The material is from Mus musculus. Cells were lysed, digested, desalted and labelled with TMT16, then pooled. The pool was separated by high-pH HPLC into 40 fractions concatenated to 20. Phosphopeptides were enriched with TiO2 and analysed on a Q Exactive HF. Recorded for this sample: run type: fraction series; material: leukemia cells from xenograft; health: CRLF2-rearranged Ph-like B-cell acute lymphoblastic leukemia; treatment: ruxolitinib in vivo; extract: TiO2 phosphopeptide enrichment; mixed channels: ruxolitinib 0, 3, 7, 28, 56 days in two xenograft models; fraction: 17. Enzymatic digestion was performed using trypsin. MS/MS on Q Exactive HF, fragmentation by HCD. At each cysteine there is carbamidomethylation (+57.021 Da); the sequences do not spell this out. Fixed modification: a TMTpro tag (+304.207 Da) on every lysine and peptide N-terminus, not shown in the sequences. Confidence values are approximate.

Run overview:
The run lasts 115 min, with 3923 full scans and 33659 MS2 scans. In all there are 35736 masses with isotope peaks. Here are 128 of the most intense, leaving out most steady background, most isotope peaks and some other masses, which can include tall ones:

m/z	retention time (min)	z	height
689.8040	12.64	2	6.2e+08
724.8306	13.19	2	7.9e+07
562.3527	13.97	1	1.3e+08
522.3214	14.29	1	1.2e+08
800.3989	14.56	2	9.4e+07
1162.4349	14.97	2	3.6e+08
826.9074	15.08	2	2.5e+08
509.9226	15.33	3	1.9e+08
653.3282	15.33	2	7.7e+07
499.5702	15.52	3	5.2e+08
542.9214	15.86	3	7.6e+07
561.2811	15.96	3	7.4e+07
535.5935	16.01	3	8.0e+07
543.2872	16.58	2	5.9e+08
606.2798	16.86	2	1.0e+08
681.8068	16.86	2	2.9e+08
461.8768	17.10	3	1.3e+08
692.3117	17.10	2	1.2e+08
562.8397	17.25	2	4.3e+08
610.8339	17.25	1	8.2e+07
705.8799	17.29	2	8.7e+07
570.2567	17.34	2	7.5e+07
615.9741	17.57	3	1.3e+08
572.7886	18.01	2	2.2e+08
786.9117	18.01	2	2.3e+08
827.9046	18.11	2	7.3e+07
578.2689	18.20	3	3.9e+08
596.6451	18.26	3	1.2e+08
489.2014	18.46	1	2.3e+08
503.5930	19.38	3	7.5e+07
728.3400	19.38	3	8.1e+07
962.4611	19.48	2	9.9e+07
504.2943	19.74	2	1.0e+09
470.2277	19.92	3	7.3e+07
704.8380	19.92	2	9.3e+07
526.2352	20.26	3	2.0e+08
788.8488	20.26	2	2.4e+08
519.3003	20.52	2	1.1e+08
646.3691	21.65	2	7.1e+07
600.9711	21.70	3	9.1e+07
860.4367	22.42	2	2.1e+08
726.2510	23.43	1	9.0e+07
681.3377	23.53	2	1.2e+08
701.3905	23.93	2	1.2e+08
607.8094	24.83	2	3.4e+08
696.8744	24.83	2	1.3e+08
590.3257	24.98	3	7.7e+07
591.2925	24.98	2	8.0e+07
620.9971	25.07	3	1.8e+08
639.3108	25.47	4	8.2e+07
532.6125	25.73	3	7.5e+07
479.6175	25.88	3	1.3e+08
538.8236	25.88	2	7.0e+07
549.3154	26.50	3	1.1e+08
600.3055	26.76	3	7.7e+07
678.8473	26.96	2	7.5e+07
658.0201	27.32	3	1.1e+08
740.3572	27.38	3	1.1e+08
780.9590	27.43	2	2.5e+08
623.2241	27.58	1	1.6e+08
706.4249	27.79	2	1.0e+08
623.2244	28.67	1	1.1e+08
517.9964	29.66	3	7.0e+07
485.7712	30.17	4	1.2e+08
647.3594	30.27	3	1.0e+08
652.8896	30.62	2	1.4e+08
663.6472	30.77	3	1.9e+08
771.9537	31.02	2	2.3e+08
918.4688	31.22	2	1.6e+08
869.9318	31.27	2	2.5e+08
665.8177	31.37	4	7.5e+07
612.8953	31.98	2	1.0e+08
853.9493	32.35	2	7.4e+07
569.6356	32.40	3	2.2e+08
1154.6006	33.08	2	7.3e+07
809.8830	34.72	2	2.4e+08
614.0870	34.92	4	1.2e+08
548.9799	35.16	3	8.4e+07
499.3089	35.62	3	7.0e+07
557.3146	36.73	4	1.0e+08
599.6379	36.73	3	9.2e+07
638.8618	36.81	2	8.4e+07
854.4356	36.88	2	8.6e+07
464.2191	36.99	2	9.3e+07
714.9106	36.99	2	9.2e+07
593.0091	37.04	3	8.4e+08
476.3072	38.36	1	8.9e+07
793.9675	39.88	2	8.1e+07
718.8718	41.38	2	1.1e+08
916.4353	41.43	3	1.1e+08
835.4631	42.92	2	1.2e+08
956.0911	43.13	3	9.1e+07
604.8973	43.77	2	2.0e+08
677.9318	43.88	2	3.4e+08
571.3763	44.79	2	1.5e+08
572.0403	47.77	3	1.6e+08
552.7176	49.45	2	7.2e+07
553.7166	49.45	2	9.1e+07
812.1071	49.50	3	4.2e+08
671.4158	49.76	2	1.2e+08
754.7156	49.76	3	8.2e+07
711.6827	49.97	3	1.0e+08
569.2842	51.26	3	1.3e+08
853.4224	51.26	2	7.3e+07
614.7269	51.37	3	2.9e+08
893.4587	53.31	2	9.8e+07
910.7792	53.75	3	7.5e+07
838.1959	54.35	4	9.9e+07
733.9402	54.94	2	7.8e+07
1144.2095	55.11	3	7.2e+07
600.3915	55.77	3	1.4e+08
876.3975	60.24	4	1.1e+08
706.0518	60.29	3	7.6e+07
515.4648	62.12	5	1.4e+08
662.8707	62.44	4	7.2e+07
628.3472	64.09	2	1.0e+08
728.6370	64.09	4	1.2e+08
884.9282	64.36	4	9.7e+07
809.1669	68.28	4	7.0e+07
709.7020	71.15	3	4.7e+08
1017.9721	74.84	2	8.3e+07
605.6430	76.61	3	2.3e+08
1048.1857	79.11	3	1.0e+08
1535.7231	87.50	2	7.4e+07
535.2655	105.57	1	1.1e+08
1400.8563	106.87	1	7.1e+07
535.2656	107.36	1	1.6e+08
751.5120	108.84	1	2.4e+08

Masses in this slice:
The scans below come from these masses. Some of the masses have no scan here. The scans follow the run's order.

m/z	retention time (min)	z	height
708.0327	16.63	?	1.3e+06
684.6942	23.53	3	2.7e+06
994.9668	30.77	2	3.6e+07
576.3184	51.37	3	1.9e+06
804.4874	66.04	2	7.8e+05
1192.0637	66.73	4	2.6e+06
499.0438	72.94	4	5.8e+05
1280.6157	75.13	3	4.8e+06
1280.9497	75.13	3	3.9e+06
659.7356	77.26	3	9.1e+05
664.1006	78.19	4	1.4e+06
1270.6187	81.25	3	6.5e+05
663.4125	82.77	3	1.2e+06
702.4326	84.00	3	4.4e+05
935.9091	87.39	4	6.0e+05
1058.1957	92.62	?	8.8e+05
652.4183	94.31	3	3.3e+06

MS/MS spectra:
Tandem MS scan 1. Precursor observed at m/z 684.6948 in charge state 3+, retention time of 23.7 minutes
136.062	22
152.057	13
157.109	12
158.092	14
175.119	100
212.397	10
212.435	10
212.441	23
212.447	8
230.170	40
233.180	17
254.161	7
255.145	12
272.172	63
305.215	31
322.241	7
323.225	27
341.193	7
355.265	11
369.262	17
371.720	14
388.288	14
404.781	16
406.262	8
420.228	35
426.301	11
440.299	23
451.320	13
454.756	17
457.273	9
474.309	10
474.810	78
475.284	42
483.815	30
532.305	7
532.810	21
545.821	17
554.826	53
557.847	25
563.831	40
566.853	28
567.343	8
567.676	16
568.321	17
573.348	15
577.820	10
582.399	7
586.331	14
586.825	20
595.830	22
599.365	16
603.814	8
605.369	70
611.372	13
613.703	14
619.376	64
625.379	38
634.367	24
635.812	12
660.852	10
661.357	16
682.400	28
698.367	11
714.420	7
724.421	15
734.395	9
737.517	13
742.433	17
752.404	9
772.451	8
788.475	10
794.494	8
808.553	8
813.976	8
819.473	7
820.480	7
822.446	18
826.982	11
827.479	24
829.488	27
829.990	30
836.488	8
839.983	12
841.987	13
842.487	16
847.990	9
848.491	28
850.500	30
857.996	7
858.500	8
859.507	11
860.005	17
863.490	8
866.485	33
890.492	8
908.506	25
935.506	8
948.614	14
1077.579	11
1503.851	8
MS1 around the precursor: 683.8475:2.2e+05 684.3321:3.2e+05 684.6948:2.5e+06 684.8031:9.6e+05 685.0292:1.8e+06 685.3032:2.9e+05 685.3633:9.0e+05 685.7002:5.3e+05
Leading candidate: KAAS(+79.97)PS(+79.97)PQSVRR
Match confidence: 90%
Could also be: KAAS(+79.97)PSPQS(+79.97)VRR, probability 5%
Same sequence; the site is what is uncertain.
Peak assignments, taking the likeliest candidate: 157.109: y(1)-H2O | 158.092: y(1)-NH3 | 175.119: y(1) | 305.215: cleaved tag | 369.262: b(1) 2+ | 371.720: y(6) 2+ | 404.781: b(2) 2+ | 440.299: b(3) 2+ | 454.756: y(8)-H3PO4 2+ | 474.810: b(4)-H3PO4 2+ | 724.421: y(6)-H2O | 737.517: b(1) | 742.433: y(6) | 808.553: b(2) | 890.492: b(11)-H3PO4 2+ | 908.506: y(8)-H3PO4 | 948.614: b(4)-H3PO4

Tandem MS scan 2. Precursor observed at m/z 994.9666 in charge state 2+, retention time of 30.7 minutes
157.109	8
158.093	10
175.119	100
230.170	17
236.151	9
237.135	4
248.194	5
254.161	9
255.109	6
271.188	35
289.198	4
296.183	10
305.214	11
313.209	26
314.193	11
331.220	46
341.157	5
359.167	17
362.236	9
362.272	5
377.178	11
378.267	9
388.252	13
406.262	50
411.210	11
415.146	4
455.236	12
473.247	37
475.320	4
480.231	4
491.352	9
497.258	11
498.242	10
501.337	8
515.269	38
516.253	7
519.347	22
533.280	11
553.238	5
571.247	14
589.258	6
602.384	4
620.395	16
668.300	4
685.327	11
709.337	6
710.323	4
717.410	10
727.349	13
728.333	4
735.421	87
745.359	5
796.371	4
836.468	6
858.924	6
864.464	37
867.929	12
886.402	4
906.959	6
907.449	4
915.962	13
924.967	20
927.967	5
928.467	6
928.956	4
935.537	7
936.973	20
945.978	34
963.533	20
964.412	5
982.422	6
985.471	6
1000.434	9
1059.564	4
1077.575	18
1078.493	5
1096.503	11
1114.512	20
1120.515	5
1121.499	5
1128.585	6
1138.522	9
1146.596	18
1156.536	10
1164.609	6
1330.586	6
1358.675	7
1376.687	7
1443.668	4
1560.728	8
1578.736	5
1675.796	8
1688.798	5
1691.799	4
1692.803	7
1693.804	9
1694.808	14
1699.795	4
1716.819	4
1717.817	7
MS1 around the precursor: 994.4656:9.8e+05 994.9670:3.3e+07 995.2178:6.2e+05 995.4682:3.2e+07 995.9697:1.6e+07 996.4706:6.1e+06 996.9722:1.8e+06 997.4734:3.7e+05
Leading candidate: TLTDEVNSPDS(+79.97)DRR
Match confidence: 80%
Could also be: TLTDEVNS(+79.97)PDSDRR, probability 20%
Same sequence; the site is what is uncertain.
Peak assignments, taking the likeliest candidate: 157.109: y(1)-H2O | 158.093: y(1)-NH3 | 175.119: y(1) | 305.214: cleaved tag | 313.209: y(2)-H2O | 314.193: y(2)-NH3 | 331.220: y(2) | 378.267: a(1) | 406.262: b(1) | 491.352: a(2) | 501.337: b(2)-H2O | 515.269: y(4)-H3PO4 | 519.347: b(2) | 602.384: b(3)-H2O | 620.395: b(3) | 717.410: b(4)-H2O | 727.349: y(6)-H3PO4 | 735.421: b(4) | 836.468: a(5) | 858.924: b(13)-H3PO4 2+ | 864.464: b(5) | 935.537: a(6) | 945.978: precursor-H3PO4 2+ | 963.533: b(6) | 1059.564: b(7)-H2O | 1077.575: b(7) | 1146.596: b(8)-H2O | 1156.536: y(10)-H3PO4 | 1164.609: b(8) | 1358.675: b(10)-H2O | 1376.687: b(10) | 1560.728: b(12)-H3PO4

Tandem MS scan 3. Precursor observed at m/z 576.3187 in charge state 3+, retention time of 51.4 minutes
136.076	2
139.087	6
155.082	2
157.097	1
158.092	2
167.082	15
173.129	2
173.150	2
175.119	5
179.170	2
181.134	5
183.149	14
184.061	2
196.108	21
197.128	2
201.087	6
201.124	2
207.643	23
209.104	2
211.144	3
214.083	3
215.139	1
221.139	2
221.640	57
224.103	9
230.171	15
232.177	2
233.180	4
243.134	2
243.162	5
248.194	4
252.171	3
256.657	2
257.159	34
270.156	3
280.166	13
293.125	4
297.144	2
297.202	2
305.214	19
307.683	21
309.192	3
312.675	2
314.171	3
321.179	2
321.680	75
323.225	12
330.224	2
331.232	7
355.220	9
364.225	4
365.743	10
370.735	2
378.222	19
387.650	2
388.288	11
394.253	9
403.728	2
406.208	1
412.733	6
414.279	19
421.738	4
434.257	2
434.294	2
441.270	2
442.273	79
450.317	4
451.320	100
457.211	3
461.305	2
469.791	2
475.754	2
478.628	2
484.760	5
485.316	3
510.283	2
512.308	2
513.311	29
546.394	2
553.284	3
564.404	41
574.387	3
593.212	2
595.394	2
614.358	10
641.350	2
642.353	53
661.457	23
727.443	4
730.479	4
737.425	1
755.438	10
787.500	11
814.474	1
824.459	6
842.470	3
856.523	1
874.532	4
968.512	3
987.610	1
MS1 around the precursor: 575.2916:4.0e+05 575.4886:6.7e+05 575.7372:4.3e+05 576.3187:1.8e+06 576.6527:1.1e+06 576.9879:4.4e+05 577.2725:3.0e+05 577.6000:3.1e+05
Leading candidate: HAELSGS(+79.97)PLK
Match confidence: 99%
Peak assignments: 173.129: internal LS-CO | 183.149: internal PL-CO | 201.087: internal AE | 201.124: internal LS | 211.144: internal PL | 215.139: internal EL-CO | 221.640: b(1) 2+ | 243.134: internal EL | 257.159: b(2) 2+ | 305.214: cleaved tag | 312.675: b(3)-H2O 2+ | 314.171: internal AEL | 321.680: b(3) 2+ | 331.232: y(3) 2+ | 365.743: y(4)-H3PO4 2+ | 378.222: b(4) 2+ | 394.253: y(5)-H3PO4 2+ | 412.733: b(5)-H2O 2+ | 414.279: a(1) | 421.738: b(5) 2+ | 434.294: y(1)-NH3 | 442.273: b(1) | 451.320: y(1) | 484.760: b(7)-H3PO4 2+ | 485.316: a(2) | 513.311: b(2) | 546.394: y(2)-H2O | 564.404: y(2) | 614.358: a(3) | 642.353: b(3) | 661.457: y(3) | 727.443: a(4) | 730.479: y(4)-H3PO4 | 737.425: b(4)-H2O | 755.438: b(4) | 787.500: y(5)-H3PO4 | 814.474: a(5) | 824.459: b(5)-H2O | 842.470: b(5) | 874.532: y(6)-H3PO4 | 968.512: b(7)-H3PO4 | 987.610: y(7)-H3PO4

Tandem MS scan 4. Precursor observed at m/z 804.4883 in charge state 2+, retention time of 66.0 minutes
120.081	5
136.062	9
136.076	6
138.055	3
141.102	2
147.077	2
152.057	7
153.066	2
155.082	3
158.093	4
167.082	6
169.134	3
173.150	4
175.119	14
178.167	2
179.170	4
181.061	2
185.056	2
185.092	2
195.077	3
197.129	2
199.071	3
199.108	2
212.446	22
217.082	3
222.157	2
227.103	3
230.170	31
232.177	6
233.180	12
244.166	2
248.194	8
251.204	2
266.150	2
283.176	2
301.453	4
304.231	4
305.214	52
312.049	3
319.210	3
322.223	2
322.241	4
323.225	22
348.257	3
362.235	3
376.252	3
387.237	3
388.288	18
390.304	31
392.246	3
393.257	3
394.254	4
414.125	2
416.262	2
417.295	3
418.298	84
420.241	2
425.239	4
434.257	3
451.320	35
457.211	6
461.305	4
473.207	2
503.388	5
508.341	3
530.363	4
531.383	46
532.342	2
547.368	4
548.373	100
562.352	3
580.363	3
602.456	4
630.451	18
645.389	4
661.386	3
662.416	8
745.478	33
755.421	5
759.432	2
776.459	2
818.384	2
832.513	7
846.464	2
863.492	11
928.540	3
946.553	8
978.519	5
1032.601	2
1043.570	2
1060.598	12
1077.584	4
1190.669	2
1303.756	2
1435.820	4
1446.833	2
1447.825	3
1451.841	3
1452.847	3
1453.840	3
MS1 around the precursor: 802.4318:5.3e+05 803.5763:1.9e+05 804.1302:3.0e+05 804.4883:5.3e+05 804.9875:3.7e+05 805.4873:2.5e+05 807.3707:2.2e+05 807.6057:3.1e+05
Leading candidate: LLVDSNNPK
Match confidence: 99%
Peak assignments: 305.214: cleaved tag | 390.304: a(1) | 418.298: b(1) | 451.320: y(1) | 503.388: a(2) | 530.363: y(2)-H2O | 531.383: b(2) | 548.373: y(2) | 602.456: a(3) | 630.451: b(3) | 645.389: y(3)-NH3 | 662.416: y(3) | 745.478: b(4) | 759.432: y(4)-NH3 | 776.459: y(4) | 832.513: b(5) | 846.464: y(5)-NH3 | 863.492: y(5) | 928.540: b(6)-H2O | 946.553: b(6) | 978.519: y(6) | 1032.601: a(7) | 1043.570: b(7)-NH3 | 1060.598: b(7) | 1077.584: y(7) | 1190.669: y(8)

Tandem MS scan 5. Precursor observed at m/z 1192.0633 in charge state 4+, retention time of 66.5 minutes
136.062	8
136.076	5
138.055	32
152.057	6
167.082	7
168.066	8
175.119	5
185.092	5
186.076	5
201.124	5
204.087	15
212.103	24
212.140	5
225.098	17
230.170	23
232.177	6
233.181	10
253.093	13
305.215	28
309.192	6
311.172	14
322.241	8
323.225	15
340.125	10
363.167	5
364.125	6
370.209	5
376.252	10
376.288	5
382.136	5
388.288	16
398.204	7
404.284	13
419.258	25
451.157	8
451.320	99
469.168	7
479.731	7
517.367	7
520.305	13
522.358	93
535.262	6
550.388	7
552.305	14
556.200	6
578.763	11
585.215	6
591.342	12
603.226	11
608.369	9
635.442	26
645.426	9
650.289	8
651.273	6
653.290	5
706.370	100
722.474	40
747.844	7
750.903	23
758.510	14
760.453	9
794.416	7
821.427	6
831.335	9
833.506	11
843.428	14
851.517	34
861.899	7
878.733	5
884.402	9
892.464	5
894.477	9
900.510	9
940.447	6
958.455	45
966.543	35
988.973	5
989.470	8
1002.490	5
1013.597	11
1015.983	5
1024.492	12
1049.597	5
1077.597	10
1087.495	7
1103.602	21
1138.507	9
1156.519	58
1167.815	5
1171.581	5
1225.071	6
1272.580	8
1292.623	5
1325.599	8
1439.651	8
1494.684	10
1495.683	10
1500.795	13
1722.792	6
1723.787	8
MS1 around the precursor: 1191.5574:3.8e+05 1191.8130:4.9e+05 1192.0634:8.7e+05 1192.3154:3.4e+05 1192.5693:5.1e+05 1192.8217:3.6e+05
Leading candidate: NTADHDES(+79.97)PPRTPTGNAPSSESDIDISSPNVSHDESIAK selected as M+2
Match confidence: 95%
Peak assignments: 167.082: internal PS-H2O | 185.092: internal PS | 201.124: internal IS | 212.103: internal PN | 225.098: internal SH | 253.093: internal DH | 305.215: cleaved tag | 311.172: internal PNV | 340.125: internal SHD | 364.125: internal HDE-H2O | 382.136: internal HDE | 398.204: internal SPNV | 419.258: b(1) | 451.320: y(1) | 469.168: internal SHDE | 479.731: b(6) 2+ | 520.305: b(2) | 522.358: y(2) | 535.262: internal PNVSH | 552.305: y(7) 2+ | 578.763: b(8)-H3PO4 2+ | 591.342: b(3) | 603.226: internal PSSESD | 635.442: y(3) | 650.289: internal PNVSHD | 706.370: b(4) | 722.474: y(4) | 750.903: y(11) 2+ | 794.416: y(12) 2+ | 833.506: y(5)-H2O | 843.428: b(5) | 851.517: y(5) | 894.477: y(14) 2+ | 940.447: b(6)-H2O | 958.455: b(6) | 966.543: y(6) | 988.973: b(16)-H3PO4 2+ | 989.470: b(16)-H3PO4 2+ iso1 | 1024.492: b(17)-H3PO4 2+ | 1087.495: b(7) | 1103.602: y(7) | 1156.519: b(8)-H3PO4 | 1325.599: b(23)-H3PO4 2+ | 1439.651: b(25)-H3PO4 2+ | 1500.795: y(11)

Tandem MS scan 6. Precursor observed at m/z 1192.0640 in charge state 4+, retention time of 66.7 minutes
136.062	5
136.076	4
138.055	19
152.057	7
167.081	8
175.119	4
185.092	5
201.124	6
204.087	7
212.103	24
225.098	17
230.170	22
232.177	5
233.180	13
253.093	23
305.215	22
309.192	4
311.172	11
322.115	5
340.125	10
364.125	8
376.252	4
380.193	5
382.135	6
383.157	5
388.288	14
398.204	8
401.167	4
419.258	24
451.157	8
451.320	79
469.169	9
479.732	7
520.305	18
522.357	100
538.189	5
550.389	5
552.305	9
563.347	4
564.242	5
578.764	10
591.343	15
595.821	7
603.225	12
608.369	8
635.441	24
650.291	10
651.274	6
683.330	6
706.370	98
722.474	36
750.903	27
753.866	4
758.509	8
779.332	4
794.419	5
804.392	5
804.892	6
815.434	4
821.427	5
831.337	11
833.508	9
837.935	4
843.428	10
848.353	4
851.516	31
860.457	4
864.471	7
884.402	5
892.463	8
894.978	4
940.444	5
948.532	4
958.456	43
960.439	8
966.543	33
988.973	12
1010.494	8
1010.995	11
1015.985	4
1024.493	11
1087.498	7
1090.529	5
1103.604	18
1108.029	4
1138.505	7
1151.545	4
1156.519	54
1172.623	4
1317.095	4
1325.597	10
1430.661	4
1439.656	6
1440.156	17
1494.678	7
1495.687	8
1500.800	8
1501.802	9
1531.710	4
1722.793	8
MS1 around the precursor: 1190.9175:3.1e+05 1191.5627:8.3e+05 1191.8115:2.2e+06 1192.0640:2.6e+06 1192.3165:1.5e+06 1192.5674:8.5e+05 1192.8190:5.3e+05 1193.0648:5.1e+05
Leading candidate: NTADHDES(+79.97)PPRTPTGNAPSSESDIDISSPNVSHDESIAK selected as M+2
Match confidence: 98%
Peak assignments: 167.081: internal PS-H2O | 185.092: internal PS | 201.124: internal IS | 212.103: internal PN | 225.098: internal SH | 253.093: internal DH | 305.215: cleaved tag | 311.172: internal PNV | 322.115: internal SHD-H2O | 340.125: internal SHD | 364.125: internal HDE-H2O | 382.135: internal HDE | 398.204: internal SPNV | 401.167: internal PSSE | 419.258: b(1) | 451.320: y(1) | 469.169: internal SHDE | 479.732: b(6) 2+ | 520.305: b(2) | 522.357: y(2) | 552.305: y(7) 2+ | 563.347: a(3) | 578.764: b(8)-H3PO4 2+ | 591.343: b(3) | 595.821: y(8) 2+ | 603.225: internal PSSESD | 635.441: y(3) | 650.291: internal PNVSHD | 706.370: b(4) | 722.474: y(4) | 750.903: y(11) 2+ | 753.866: b(11)-H3PO4 2+ | 794.419: y(12) 2+ | 804.392: b(12)-H3PO4 2+ | 804.892: b(12)-H3PO4 2+ iso1 | 815.434: a(5) | 833.508: y(5)-H2O | 837.935: y(13) 2+ | 843.428: b(5) | 851.516: y(5) | 940.444: b(6)-H2O | 948.532: y(6)-H2O | 958.456: b(6) | 966.543: y(6) | 988.973: b(16)-H3PO4 2+ | 1024.493: b(17)-H3PO4 2+ | 1087.498: b(7) | 1103.604: y(7) | 1156.519: b(8)-H3PO4 | 1172.623: y(8)-H2O | 1325.597: b(23)-H3PO4 2+ | 1439.656: b(25)-H3PO4 2+ | 1440.156: b(25)-H3PO4 2+ iso1 | 1500.800: y(11) | 1501.802: y(11) iso1

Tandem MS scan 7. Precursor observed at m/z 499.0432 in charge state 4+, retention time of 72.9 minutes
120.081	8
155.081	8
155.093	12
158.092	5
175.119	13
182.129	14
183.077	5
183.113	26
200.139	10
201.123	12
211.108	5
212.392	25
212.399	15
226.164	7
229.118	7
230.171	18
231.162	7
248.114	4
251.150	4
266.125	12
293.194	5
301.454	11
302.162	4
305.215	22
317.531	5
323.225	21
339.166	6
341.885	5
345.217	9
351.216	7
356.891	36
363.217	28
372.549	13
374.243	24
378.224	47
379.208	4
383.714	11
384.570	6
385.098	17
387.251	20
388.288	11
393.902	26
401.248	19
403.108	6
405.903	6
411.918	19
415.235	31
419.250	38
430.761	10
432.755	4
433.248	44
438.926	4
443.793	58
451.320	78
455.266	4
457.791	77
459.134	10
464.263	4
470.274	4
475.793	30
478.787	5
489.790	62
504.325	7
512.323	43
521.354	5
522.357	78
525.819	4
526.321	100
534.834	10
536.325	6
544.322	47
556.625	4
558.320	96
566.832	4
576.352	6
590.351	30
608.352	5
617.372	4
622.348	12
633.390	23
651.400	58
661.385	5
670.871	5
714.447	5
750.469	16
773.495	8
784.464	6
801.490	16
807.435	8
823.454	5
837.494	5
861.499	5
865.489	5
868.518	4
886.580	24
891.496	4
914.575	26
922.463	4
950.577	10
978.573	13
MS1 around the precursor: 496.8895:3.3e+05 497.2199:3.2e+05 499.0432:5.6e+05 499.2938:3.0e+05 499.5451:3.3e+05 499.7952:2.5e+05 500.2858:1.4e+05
Leading candidate: RTGM(+15.99)VIHQVEAK
Match confidence: 99%
Peak assignments: 226.164: y(1) 2+ | 231.162: b(1) 2+ | 305.215: cleaved tag | 372.549: b(7) 3+ | 379.208: internal IHQ | 383.714: b(4) 2+ | 415.235: b(8) 3+ | 430.761: y(5)-H2O 2+ | 433.248: b(5) 2+ | 451.320: y(1) | 489.790: b(6) 2+ | 522.357: y(2) | 558.320: b(7) 2+ | 622.348: b(8) 2+ | 633.390: y(3)-H2O | 651.400: y(3) | 750.469: y(4) | 801.490: b(5)-CH4SO | 837.494: a(5) | 861.499: y(5)-NH3 | 865.489: b(5) | 914.575: b(6)-CH4SO | 950.577: a(6) | 978.573: b(6)

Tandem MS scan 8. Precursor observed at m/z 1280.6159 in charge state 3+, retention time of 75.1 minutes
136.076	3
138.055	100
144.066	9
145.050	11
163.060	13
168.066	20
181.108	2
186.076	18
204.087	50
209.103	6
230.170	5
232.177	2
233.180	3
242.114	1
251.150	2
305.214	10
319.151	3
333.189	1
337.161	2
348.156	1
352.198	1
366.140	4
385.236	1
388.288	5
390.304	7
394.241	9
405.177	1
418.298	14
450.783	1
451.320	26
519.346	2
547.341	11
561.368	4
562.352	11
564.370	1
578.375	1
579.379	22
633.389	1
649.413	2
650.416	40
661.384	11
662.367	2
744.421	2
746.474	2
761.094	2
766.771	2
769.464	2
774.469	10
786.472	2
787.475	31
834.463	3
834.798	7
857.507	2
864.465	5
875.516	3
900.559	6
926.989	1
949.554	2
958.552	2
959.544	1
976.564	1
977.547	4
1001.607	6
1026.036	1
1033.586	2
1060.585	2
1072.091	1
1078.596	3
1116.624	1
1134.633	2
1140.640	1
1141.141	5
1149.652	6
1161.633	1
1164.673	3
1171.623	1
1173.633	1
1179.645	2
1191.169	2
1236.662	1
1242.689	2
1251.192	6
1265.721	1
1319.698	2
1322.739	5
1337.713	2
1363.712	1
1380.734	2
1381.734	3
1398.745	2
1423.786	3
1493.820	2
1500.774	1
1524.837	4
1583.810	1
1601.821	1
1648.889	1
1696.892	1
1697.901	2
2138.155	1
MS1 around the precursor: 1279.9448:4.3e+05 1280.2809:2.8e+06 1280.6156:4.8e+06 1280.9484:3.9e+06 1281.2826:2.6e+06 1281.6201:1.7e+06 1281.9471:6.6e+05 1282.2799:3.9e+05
Leading candidate: LEN(+1540.53)ITTGTYTIHAQK selected as M+1
Match confidence: 90%
Peak assignments: 136.076: imm. Y | 138.055: HexNAc fragment oxonium | 144.066: HexNAc fragment oxonium | 168.066: HexNAc-2H2O oxonium | 181.108: internal HA-CO | 186.076: HexNAc-H2O oxonium | 204.087: HexNAc oxonium | 209.103: internal HA | 251.150: internal IH | 305.214: cleaved tag | 337.161: internal HAQ | 352.198: internal TIH | 366.140: HexHexNAc oxonium | 390.304: a(1) | 394.241: y(4) 2+ | 418.298: b(1) | 450.783: y(5) 2+ | 451.320: y(1) | 519.346: a(2) | 547.341: b(2) | 561.368: y(2)-H2O | 562.352: y(2)-NH3 | 579.379: y(2) | 633.389: a(3) | 650.416: y(3) | 661.384: b(3) | 746.474: a(4) | 766.771: Y0 3+ | 769.464: y(4)-H2O | 774.469: b(4) | 787.475: y(4) | 834.463: Y1 3+ | 834.798: Y1 3+ iso1 | 857.507: b(5)-H2O | 875.516: b(5) | 900.559: y(5) | 958.552: b(6)-H2O | 959.544: b(6)-NH3 | 976.564: b(6) | 1001.607: y(6) | 1033.586: b(7) | 1116.624: b(8)-H2O | 1134.633: b(8) | 1149.652: Y0 2+ | 1164.673: y(7) | 1251.192: Y1 2+ | 1265.721: y(8) | 1322.739: y(9) | 1380.734: b(10)-H2O | 1381.734: b(10)-H2O iso1 | 1398.745: b(10) | 1423.786: y(10) | 1493.820: b(11)-H2O | 1524.837: y(11) | 1648.889: b(12)

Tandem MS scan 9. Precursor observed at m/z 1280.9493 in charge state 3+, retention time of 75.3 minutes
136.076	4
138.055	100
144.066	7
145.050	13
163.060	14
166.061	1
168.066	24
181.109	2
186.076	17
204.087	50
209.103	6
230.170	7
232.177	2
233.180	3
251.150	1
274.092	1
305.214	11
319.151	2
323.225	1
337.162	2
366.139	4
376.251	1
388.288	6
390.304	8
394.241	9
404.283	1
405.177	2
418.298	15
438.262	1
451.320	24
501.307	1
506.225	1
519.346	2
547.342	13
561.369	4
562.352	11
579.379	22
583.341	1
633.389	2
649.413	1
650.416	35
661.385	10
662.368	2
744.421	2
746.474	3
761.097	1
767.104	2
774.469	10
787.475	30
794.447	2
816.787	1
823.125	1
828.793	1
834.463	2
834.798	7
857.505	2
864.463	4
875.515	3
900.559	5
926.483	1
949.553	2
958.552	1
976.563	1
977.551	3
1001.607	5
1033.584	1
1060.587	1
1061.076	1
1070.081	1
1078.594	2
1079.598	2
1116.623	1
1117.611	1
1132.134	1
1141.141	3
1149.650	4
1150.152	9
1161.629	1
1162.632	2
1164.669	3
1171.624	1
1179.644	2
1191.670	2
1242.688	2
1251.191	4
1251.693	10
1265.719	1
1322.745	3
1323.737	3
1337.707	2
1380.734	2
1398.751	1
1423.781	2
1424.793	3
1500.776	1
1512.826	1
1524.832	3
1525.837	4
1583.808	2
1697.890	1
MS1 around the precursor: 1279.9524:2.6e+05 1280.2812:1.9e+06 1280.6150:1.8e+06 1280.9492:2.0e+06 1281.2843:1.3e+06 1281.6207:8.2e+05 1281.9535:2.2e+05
Leading candidate: LEN(+1540.53)ITTGTYTIHAQK selected as M+2
Match confidence: 90%
Peak assignments: 136.076: imm. Y | 138.055: HexNAc fragment oxonium | 144.066: HexNAc fragment oxonium | 168.066: HexNAc-2H2O oxonium | 181.109: internal HA-CO | 186.076: HexNAc-H2O oxonium | 204.087: HexNAc oxonium | 209.103: internal HA | 251.150: internal IH | 305.214: cleaved tag | 337.162: internal HAQ | 366.139: HexHexNAc oxonium | 390.304: a(1) | 394.241: y(4) 2+ | 418.298: b(1) | 451.320: y(1) | 501.307: y(6) 2+ | 519.346: a(2) | 547.342: b(2) | 561.369: y(2)-H2O | 562.352: y(2)-NH3 | 579.379: y(2) | 633.389: a(3) | 650.416: y(3) | 661.385: b(3) | 746.474: a(4) | 774.469: b(4) | 787.475: y(4) | 834.463: Y1 3+ | 834.798: Y1 3+ iso1 | 857.505: b(5)-H2O | 875.515: b(5) | 900.559: y(5) | 958.552: b(6)-H2O | 976.563: b(6) | 1001.607: y(6) | 1033.584: b(7) | 1116.623: b(8)-H2O | 1117.611: b(8)-NH3 | 1149.650: Y0 2+ | 1150.152: Y0 2+ iso1 | 1164.669: y(7) | 1251.191: Y1 2+ | 1251.693: Y1 2+ iso1 | 1265.719: y(8) | 1322.745: y(9) | 1323.737: y(9) iso1 | 1380.734: b(10)-H2O | 1398.751: b(10) | 1423.781: y(10) | 1424.793: y(10) iso1 | 1524.832: y(11) | 1525.837: y(11) iso1

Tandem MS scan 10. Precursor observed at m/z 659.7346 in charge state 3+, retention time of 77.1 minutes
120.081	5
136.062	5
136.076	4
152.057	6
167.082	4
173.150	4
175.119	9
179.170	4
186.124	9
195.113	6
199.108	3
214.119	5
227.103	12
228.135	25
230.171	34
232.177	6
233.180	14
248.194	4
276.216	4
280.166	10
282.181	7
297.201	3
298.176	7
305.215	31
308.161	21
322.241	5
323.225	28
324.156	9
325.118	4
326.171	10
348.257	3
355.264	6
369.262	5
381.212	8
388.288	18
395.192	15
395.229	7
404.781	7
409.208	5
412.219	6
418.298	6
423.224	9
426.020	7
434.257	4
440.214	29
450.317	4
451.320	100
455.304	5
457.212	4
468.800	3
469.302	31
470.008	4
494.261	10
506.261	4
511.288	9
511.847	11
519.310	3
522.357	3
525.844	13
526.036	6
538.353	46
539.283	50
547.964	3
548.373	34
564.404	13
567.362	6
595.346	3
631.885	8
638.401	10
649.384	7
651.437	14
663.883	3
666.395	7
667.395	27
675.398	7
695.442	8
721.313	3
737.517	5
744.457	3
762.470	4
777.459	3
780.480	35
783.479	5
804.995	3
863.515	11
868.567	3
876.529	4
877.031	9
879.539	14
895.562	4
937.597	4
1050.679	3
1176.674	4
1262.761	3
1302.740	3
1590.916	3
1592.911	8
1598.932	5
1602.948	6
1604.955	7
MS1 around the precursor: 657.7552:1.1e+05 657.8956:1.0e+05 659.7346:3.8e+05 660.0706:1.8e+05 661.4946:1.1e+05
Leading candidate: KAEIM(+15.99)ESIK
Match confidence: 99%
Peak assignments: 305.215: cleaved tag | 369.262: b(1) 2+ | 404.781: b(2) 2+ | 451.320: y(1) | 469.302: b(3) 2+ | 525.844: b(4) 2+ | 564.404: y(2) | 638.401: precursor-CH4SO 3+ | 651.437: y(3) | 663.883: b(6) 2+ | 737.517: b(1) | 762.470: y(4)-H2O | 780.480: y(4) | 863.515: y(5)-CH4SO | 937.597: b(3) | 1050.679: b(4) | 1176.674: y(8)-CH4SO | 1262.761: b(6)-CH4SO

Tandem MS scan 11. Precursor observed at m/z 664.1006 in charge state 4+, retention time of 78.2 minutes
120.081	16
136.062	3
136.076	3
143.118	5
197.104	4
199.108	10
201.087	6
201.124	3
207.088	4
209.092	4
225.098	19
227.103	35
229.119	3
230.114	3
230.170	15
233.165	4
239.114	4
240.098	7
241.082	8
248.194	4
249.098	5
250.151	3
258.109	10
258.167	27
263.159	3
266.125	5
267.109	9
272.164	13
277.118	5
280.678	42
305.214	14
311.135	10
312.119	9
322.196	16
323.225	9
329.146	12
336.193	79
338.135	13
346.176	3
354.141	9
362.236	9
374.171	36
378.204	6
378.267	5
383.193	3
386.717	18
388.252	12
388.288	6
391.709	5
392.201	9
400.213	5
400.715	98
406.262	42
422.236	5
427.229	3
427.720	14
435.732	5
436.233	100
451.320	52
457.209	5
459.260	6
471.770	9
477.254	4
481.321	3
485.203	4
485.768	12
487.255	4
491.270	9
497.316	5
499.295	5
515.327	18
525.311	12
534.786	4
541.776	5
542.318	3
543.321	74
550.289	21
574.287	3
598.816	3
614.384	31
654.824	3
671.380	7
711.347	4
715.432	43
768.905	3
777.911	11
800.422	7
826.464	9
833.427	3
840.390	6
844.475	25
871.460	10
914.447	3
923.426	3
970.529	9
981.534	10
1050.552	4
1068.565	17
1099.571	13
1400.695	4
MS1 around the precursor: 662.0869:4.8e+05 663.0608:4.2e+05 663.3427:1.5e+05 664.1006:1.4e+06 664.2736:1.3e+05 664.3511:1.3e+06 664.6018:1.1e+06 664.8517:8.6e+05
Leading candidate: THQEAVEPEFISHETYK
Match confidence: 99%
Peak assignments: 120.081: imm. F | 136.076: imm. Y | 197.104: internal SH-CO | 199.108: internal EP-CO | 201.087: internal EA | 201.124: internal IS | 207.088: internal SH-H2O | 209.092: internal EP-H2O | 225.098: internal SH | 227.103: internal EP | 229.119: internal VE | 230.114: internal QE-CO | 239.114: internal HE-CO | 240.098: internal QE-H2O | 249.098: internal HE-H2O | 258.109: internal QE | 263.159: b(2)-H2O 2+ | 266.125: internal HQ | 267.109: internal HE | 272.164: b(2) 2+ | 277.118: internal EF | 305.214: cleaved tag | 311.135: internal QEA-H2O | 329.146: internal QEA | 336.193: b(3) 2+ | 354.141: internal SHE | 374.171: internal PEF | 378.267: a(1) | 391.709: b(4)-H2O 2+ | 392.201: b(4)-NH3 2+ | 400.715: b(4) 2+ | 406.262: b(1) | 427.229: b(5)-H2O 2+ | 427.720: b(5)-NH3 2+ | 436.233: b(5) 2+ | 451.320: y(1) | 477.254: b(6)-NH3 2+ | 485.768: b(6) 2+ | 487.255: internal PEFI | 491.270: y(5) 2+ | 515.327: a(2) | 525.311: b(2)-H2O | 534.786: y(6) 2+ | 541.776: b(7)-NH3 2+ | 543.321: b(2) | 550.289: b(7) 2+ | 574.287: internal PEFIS | 598.816: b(8) 2+ | 614.384: y(2) | 654.824: b(9)-NH3 2+ | 671.380: b(3) | 711.347: internal PEFISH | 715.432: y(3) | 768.905: y(10)-H2O 2+ | 777.911: y(10) 2+ | 800.422: b(4) | 826.464: y(4)-H2O | 833.427: y(11)-H2O 2+ | 844.475: y(4) | 871.460: b(5) | 970.529: b(6) | 981.534: y(5) | 1050.552: y(6)-H2O | 1068.565: y(6) | 1099.571: b(7)

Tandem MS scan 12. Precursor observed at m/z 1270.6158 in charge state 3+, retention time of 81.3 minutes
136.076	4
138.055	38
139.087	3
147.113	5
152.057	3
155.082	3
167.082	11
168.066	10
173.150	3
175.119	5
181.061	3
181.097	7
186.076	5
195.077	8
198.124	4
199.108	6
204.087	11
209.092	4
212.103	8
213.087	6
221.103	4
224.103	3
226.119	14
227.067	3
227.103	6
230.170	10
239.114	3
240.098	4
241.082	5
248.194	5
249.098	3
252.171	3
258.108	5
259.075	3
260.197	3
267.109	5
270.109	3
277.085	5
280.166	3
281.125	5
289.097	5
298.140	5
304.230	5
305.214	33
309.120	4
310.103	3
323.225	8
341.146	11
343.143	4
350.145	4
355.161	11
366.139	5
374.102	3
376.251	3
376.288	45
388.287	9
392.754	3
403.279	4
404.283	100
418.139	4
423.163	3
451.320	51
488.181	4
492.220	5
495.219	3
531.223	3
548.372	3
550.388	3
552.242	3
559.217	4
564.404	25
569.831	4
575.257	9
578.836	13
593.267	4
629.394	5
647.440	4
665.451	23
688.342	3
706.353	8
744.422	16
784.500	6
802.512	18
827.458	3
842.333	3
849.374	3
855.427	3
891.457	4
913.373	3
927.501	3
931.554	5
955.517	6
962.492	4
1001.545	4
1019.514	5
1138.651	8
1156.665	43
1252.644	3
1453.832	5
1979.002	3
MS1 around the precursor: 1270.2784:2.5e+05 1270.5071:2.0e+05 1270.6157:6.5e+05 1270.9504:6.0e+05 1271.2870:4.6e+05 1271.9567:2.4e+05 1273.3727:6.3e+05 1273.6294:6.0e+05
Leading candidate: VPQDM(+15.99)AGPEALS(+79.97)PNMCQEPTVPQEHTLK selected as M+1
Match confidence: 90%
Peak assignments: 155.082: internal GP | 181.097: internal PT-H2O | 198.124: internal PQ-CO | 199.108: internal PT | 209.092: internal PE-H2O | 212.103: internal PN | 221.103: internal HT-H2O | 226.119: internal PQ | 227.103: internal PE | 239.114: internal HT | 240.098: internal QE-H2O | 249.098: internal EH-H2O | 258.108: internal QE | 267.109: internal EH | 289.097: internal CQ | 298.140: internal PEA | 305.214: cleaved tag | 341.146: internal PQD | 343.143: internal PNM | 355.161: internal QEP | 376.288: a(1) | 392.754: y(4)-H2O 2+ | 404.283: b(1) | 418.139: internal CQE | 451.320: y(1) | 488.181: internal PQDM(+15.99) | 492.220: internal PQEH | 559.217: internal PQDM(+15.99)A | 564.404: y(2) | 569.831: y(7)-H2O 2+ | 578.836: y(7) 2+ | 593.267: internal PQEHT | 629.394: b(3) | 647.440: y(3)-H2O | 665.451: y(3) | 706.353: internal PQEHTL | 744.422: b(4) | 784.500: y(4)-H2O | 802.512: y(4) | 827.458: b(5)-CH4SO | 891.457: b(5) | 931.554: y(5) | 955.517: b(7)-CH4SO | 962.492: b(6) | 1019.514: b(7) | 1138.651: y(7)-H2O | 1156.665: y(7) | 1252.644: b(10)-CH4SO | 1453.832: y(10)

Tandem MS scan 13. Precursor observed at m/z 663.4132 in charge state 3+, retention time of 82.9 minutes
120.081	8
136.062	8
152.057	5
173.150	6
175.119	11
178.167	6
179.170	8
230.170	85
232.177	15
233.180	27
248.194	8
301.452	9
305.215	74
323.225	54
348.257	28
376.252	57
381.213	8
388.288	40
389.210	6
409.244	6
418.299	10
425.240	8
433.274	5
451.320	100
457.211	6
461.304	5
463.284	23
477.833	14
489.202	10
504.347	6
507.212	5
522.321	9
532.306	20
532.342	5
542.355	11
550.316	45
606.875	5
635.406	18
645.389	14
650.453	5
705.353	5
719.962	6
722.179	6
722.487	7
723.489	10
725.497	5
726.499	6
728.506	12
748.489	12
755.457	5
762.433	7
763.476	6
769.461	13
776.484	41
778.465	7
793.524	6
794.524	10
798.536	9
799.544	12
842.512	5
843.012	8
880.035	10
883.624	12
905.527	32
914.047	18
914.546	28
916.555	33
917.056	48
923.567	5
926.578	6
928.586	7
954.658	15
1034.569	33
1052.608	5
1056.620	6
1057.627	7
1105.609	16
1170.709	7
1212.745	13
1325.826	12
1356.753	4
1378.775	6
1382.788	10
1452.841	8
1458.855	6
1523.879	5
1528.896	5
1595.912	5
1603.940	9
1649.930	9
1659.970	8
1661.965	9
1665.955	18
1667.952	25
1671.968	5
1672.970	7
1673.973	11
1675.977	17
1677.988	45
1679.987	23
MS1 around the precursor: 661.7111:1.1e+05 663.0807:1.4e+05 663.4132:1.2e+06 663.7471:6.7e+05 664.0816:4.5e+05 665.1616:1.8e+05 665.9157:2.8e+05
Leading candidate: ASSLIEEAKK
Match confidence: 99%
Peak assignments: 305.215: cleaved tag | 348.257: a(1) | 376.252: b(1) | 451.320: y(1) | 463.284: b(2) | 477.833: y(3) 2+ | 522.321: a(3) | 532.306: b(3)-H2O | 542.355: y(4) 2+ | 550.316: b(3) | 606.875: y(5) 2+ | 645.389: b(4)-H2O | 719.962: y(7) 2+ | 748.489: a(5) | 762.433: internal EEAK | 763.476: y(8) 2+ | 769.461: b(9) 2+ | 776.484: b(5) | 883.624: y(2) | 905.527: b(6) | 954.658: y(3) | 1034.569: b(7) | 1105.609: b(8) | 1212.745: y(5) | 1325.826: y(6)

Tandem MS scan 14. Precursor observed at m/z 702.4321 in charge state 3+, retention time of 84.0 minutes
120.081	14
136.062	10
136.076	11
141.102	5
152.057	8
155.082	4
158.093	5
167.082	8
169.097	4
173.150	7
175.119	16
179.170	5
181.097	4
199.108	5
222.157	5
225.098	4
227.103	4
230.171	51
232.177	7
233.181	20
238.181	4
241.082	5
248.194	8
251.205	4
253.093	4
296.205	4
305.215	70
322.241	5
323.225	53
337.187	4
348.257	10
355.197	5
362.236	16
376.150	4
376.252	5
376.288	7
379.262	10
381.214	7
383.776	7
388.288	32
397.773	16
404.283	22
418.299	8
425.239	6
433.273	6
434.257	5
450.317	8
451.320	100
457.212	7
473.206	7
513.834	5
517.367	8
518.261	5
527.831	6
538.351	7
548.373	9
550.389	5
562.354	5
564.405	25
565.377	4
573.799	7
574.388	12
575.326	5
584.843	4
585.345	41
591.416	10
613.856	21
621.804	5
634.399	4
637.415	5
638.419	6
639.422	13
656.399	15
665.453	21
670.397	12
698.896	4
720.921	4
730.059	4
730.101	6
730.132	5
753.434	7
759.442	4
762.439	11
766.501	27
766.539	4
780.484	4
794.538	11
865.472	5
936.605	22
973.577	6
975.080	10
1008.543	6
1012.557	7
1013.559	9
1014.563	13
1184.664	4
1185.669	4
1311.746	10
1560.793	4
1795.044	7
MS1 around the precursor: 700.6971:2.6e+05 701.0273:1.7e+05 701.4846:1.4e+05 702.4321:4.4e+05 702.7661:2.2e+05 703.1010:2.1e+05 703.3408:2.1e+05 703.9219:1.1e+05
Leading candidate: GKPYDGITTIK
Match confidence: 99%
Peak assignments: 136.076: imm. Y | 305.215: cleaved tag | 362.236: b(1) | 376.150: internal PYD | 397.773: b(2) 2+ | 451.320: y(1) | 527.831: b(4) 2+ | 564.405: y(2) | 585.345: b(5) 2+ | 613.856: b(6) 2+ | 665.453: y(3) | 670.397: b(7) 2+ | 720.921: b(8) 2+ | 762.439: b(9)-H2O 2+ | 766.501: y(4) | 766.539: a(2) | 794.538: b(2) | 936.605: y(6) | 1311.746: y(9)

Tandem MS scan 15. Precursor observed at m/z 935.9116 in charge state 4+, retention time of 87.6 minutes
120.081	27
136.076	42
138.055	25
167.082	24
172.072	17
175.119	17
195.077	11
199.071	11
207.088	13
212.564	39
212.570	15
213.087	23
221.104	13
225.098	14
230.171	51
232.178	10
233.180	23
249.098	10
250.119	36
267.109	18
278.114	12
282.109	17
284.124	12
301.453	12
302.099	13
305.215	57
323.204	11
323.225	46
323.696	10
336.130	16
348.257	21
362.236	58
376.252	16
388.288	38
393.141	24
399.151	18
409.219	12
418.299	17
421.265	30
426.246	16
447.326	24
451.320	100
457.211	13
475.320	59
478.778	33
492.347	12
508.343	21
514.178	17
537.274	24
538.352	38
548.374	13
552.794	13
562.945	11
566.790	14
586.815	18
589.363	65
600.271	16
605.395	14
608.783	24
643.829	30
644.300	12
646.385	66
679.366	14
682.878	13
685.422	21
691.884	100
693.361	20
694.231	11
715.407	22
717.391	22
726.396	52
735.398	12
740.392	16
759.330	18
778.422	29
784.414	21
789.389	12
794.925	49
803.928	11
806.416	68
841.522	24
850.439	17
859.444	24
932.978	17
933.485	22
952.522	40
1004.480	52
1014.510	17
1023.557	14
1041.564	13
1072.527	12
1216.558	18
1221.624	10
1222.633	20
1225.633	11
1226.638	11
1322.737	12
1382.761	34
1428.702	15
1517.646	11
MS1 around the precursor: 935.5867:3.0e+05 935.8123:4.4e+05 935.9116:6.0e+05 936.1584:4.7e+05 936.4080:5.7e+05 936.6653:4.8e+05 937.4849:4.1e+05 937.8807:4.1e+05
Leading candidate: GLNGCES(+79.97)PDADDYFEHS(+79.97)PLSEDRFSK
Match confidence: 99%
Peak assignments: 120.081: imm. F | 136.076: imm. Y | 172.072: internal NG | 213.087: internal PD | 249.098: internal EH-H2O | 267.109: internal EH | 284.124: internal PDA | 302.099: internal DAD | 305.215: cleaved tag | 362.236: b(1) | 399.151: internal PDAD | 421.265: y(4) 2+ | 447.326: a(2) | 451.320: y(1) | 475.320: b(2) | 478.778: y(5) 2+ | 514.178: internal PDADD | 538.352: y(2) | 562.945: y(11) 3+ | 586.815: y(7) 2+ | 589.363: b(3) | 646.385: b(4) | 682.878: y(9)-H2O 2+ | 685.422: y(3) | 691.884: y(9) 2+ | 726.396: y(10)-H3PO4 2+ | 778.422: a(5) | 789.389: b(5)-NH3 | 794.925: y(11)-H3PO4 2+ | 806.416: b(5) | 841.522: y(4) | 859.444: y(12)-H3PO4 2+ | 932.978: y(13)-H3PO4 2+ | 933.485: y(13)-H3PO4 2+ iso1 | 1004.480: b(7)-H3PO4 | 1014.510: y(14)-H3PO4 2+ | 1216.558: b(9)-H3PO4 | 1382.761: y(9) | 1517.646: b(12)-H3PO4

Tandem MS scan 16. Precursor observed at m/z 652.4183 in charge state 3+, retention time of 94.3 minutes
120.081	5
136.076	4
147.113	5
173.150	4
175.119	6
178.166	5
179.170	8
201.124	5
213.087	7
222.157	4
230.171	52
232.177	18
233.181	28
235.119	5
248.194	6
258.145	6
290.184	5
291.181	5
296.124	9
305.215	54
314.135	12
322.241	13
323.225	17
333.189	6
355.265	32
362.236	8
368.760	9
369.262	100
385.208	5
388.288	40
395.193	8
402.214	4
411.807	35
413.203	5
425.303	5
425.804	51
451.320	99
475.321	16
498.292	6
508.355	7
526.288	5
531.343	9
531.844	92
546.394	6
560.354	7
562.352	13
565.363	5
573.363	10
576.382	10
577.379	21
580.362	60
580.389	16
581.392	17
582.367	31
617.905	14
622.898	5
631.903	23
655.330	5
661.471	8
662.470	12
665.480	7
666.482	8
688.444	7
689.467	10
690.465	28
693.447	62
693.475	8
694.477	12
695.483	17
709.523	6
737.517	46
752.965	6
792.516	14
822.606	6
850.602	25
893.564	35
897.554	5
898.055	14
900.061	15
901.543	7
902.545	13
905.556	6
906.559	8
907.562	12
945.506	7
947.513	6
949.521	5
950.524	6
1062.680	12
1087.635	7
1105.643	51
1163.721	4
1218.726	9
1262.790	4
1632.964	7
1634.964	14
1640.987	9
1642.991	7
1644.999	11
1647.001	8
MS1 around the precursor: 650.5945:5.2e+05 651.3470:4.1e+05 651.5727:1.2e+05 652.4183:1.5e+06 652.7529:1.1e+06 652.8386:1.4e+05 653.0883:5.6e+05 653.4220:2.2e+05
Leading candidate: KLPDTVLEK
Match confidence: 99%
Peak assignments: 201.124: internal TV | 213.087: internal PD | 296.124: internal PDT-H2O | 305.215: cleaved tag | 314.135: internal PDT | 369.262: b(1) 2+ | 413.203: internal PDTV | 425.804: b(2) 2+ | 451.320: y(1) | 526.288: internal PDTVL | 531.844: b(4) 2+ | 562.352: y(2)-H2O | 573.363: b(5)-H2O 2+ | 580.362: y(2) | 582.367: b(5) 2+ | 622.898: b(6)-H2O 2+ | 631.903: b(6) 2+ | 655.330: internal PDTVLE | 688.444: b(7) 2+ | 693.447: y(3) | 709.523: a(1) | 737.517: b(1) | 752.965: b(8) 2+ | 792.516: y(4) | 822.606: a(2) | 850.602: b(2) | 893.564: y(5) | 1062.680: b(4) | 1087.635: y(7)-H2O | 1105.643: y(7) | 1163.721: b(5) | 1218.726: y(8) | 1262.790: b(6)

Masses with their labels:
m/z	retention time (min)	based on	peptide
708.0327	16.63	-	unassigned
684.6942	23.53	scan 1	KAAS(+79.97)PS(+79.97)PQSVRR (site uncertain)
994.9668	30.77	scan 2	TLTDEVNSPDS(+79.97)DRR (site uncertain)
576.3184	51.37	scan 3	HAELSGS(+79.97)PLK
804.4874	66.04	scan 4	LLVDSNNPK
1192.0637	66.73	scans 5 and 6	NTADHDES(+79.97)PPRTPTGNAPSSESDIDISSPNVSHDESIAK selected as M+2
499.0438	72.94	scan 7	RTGM(+15.99)VIHQVEAK
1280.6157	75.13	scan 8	LEN(+1540.53)ITTGTYTIHAQK selected as M+1
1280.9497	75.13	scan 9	LEN(+1540.53)ITTGTYTIHAQK selected as M+2
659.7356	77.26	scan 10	KAEIM(+15.99)ESIK
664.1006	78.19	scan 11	THQEAVEPEFISHETYK
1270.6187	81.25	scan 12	VPQDM(+15.99)AGPEALS(+79.97)PNMCQEPTVPQEHTLK selected as M+1
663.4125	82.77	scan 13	ASSLIEEAKK
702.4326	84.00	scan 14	GKPYDGITTIK
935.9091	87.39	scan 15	GLNGCES(+79.97)PDADDYFEHS(+79.97)PLSEDRFSK
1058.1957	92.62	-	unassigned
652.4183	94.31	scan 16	KLPDTVLEK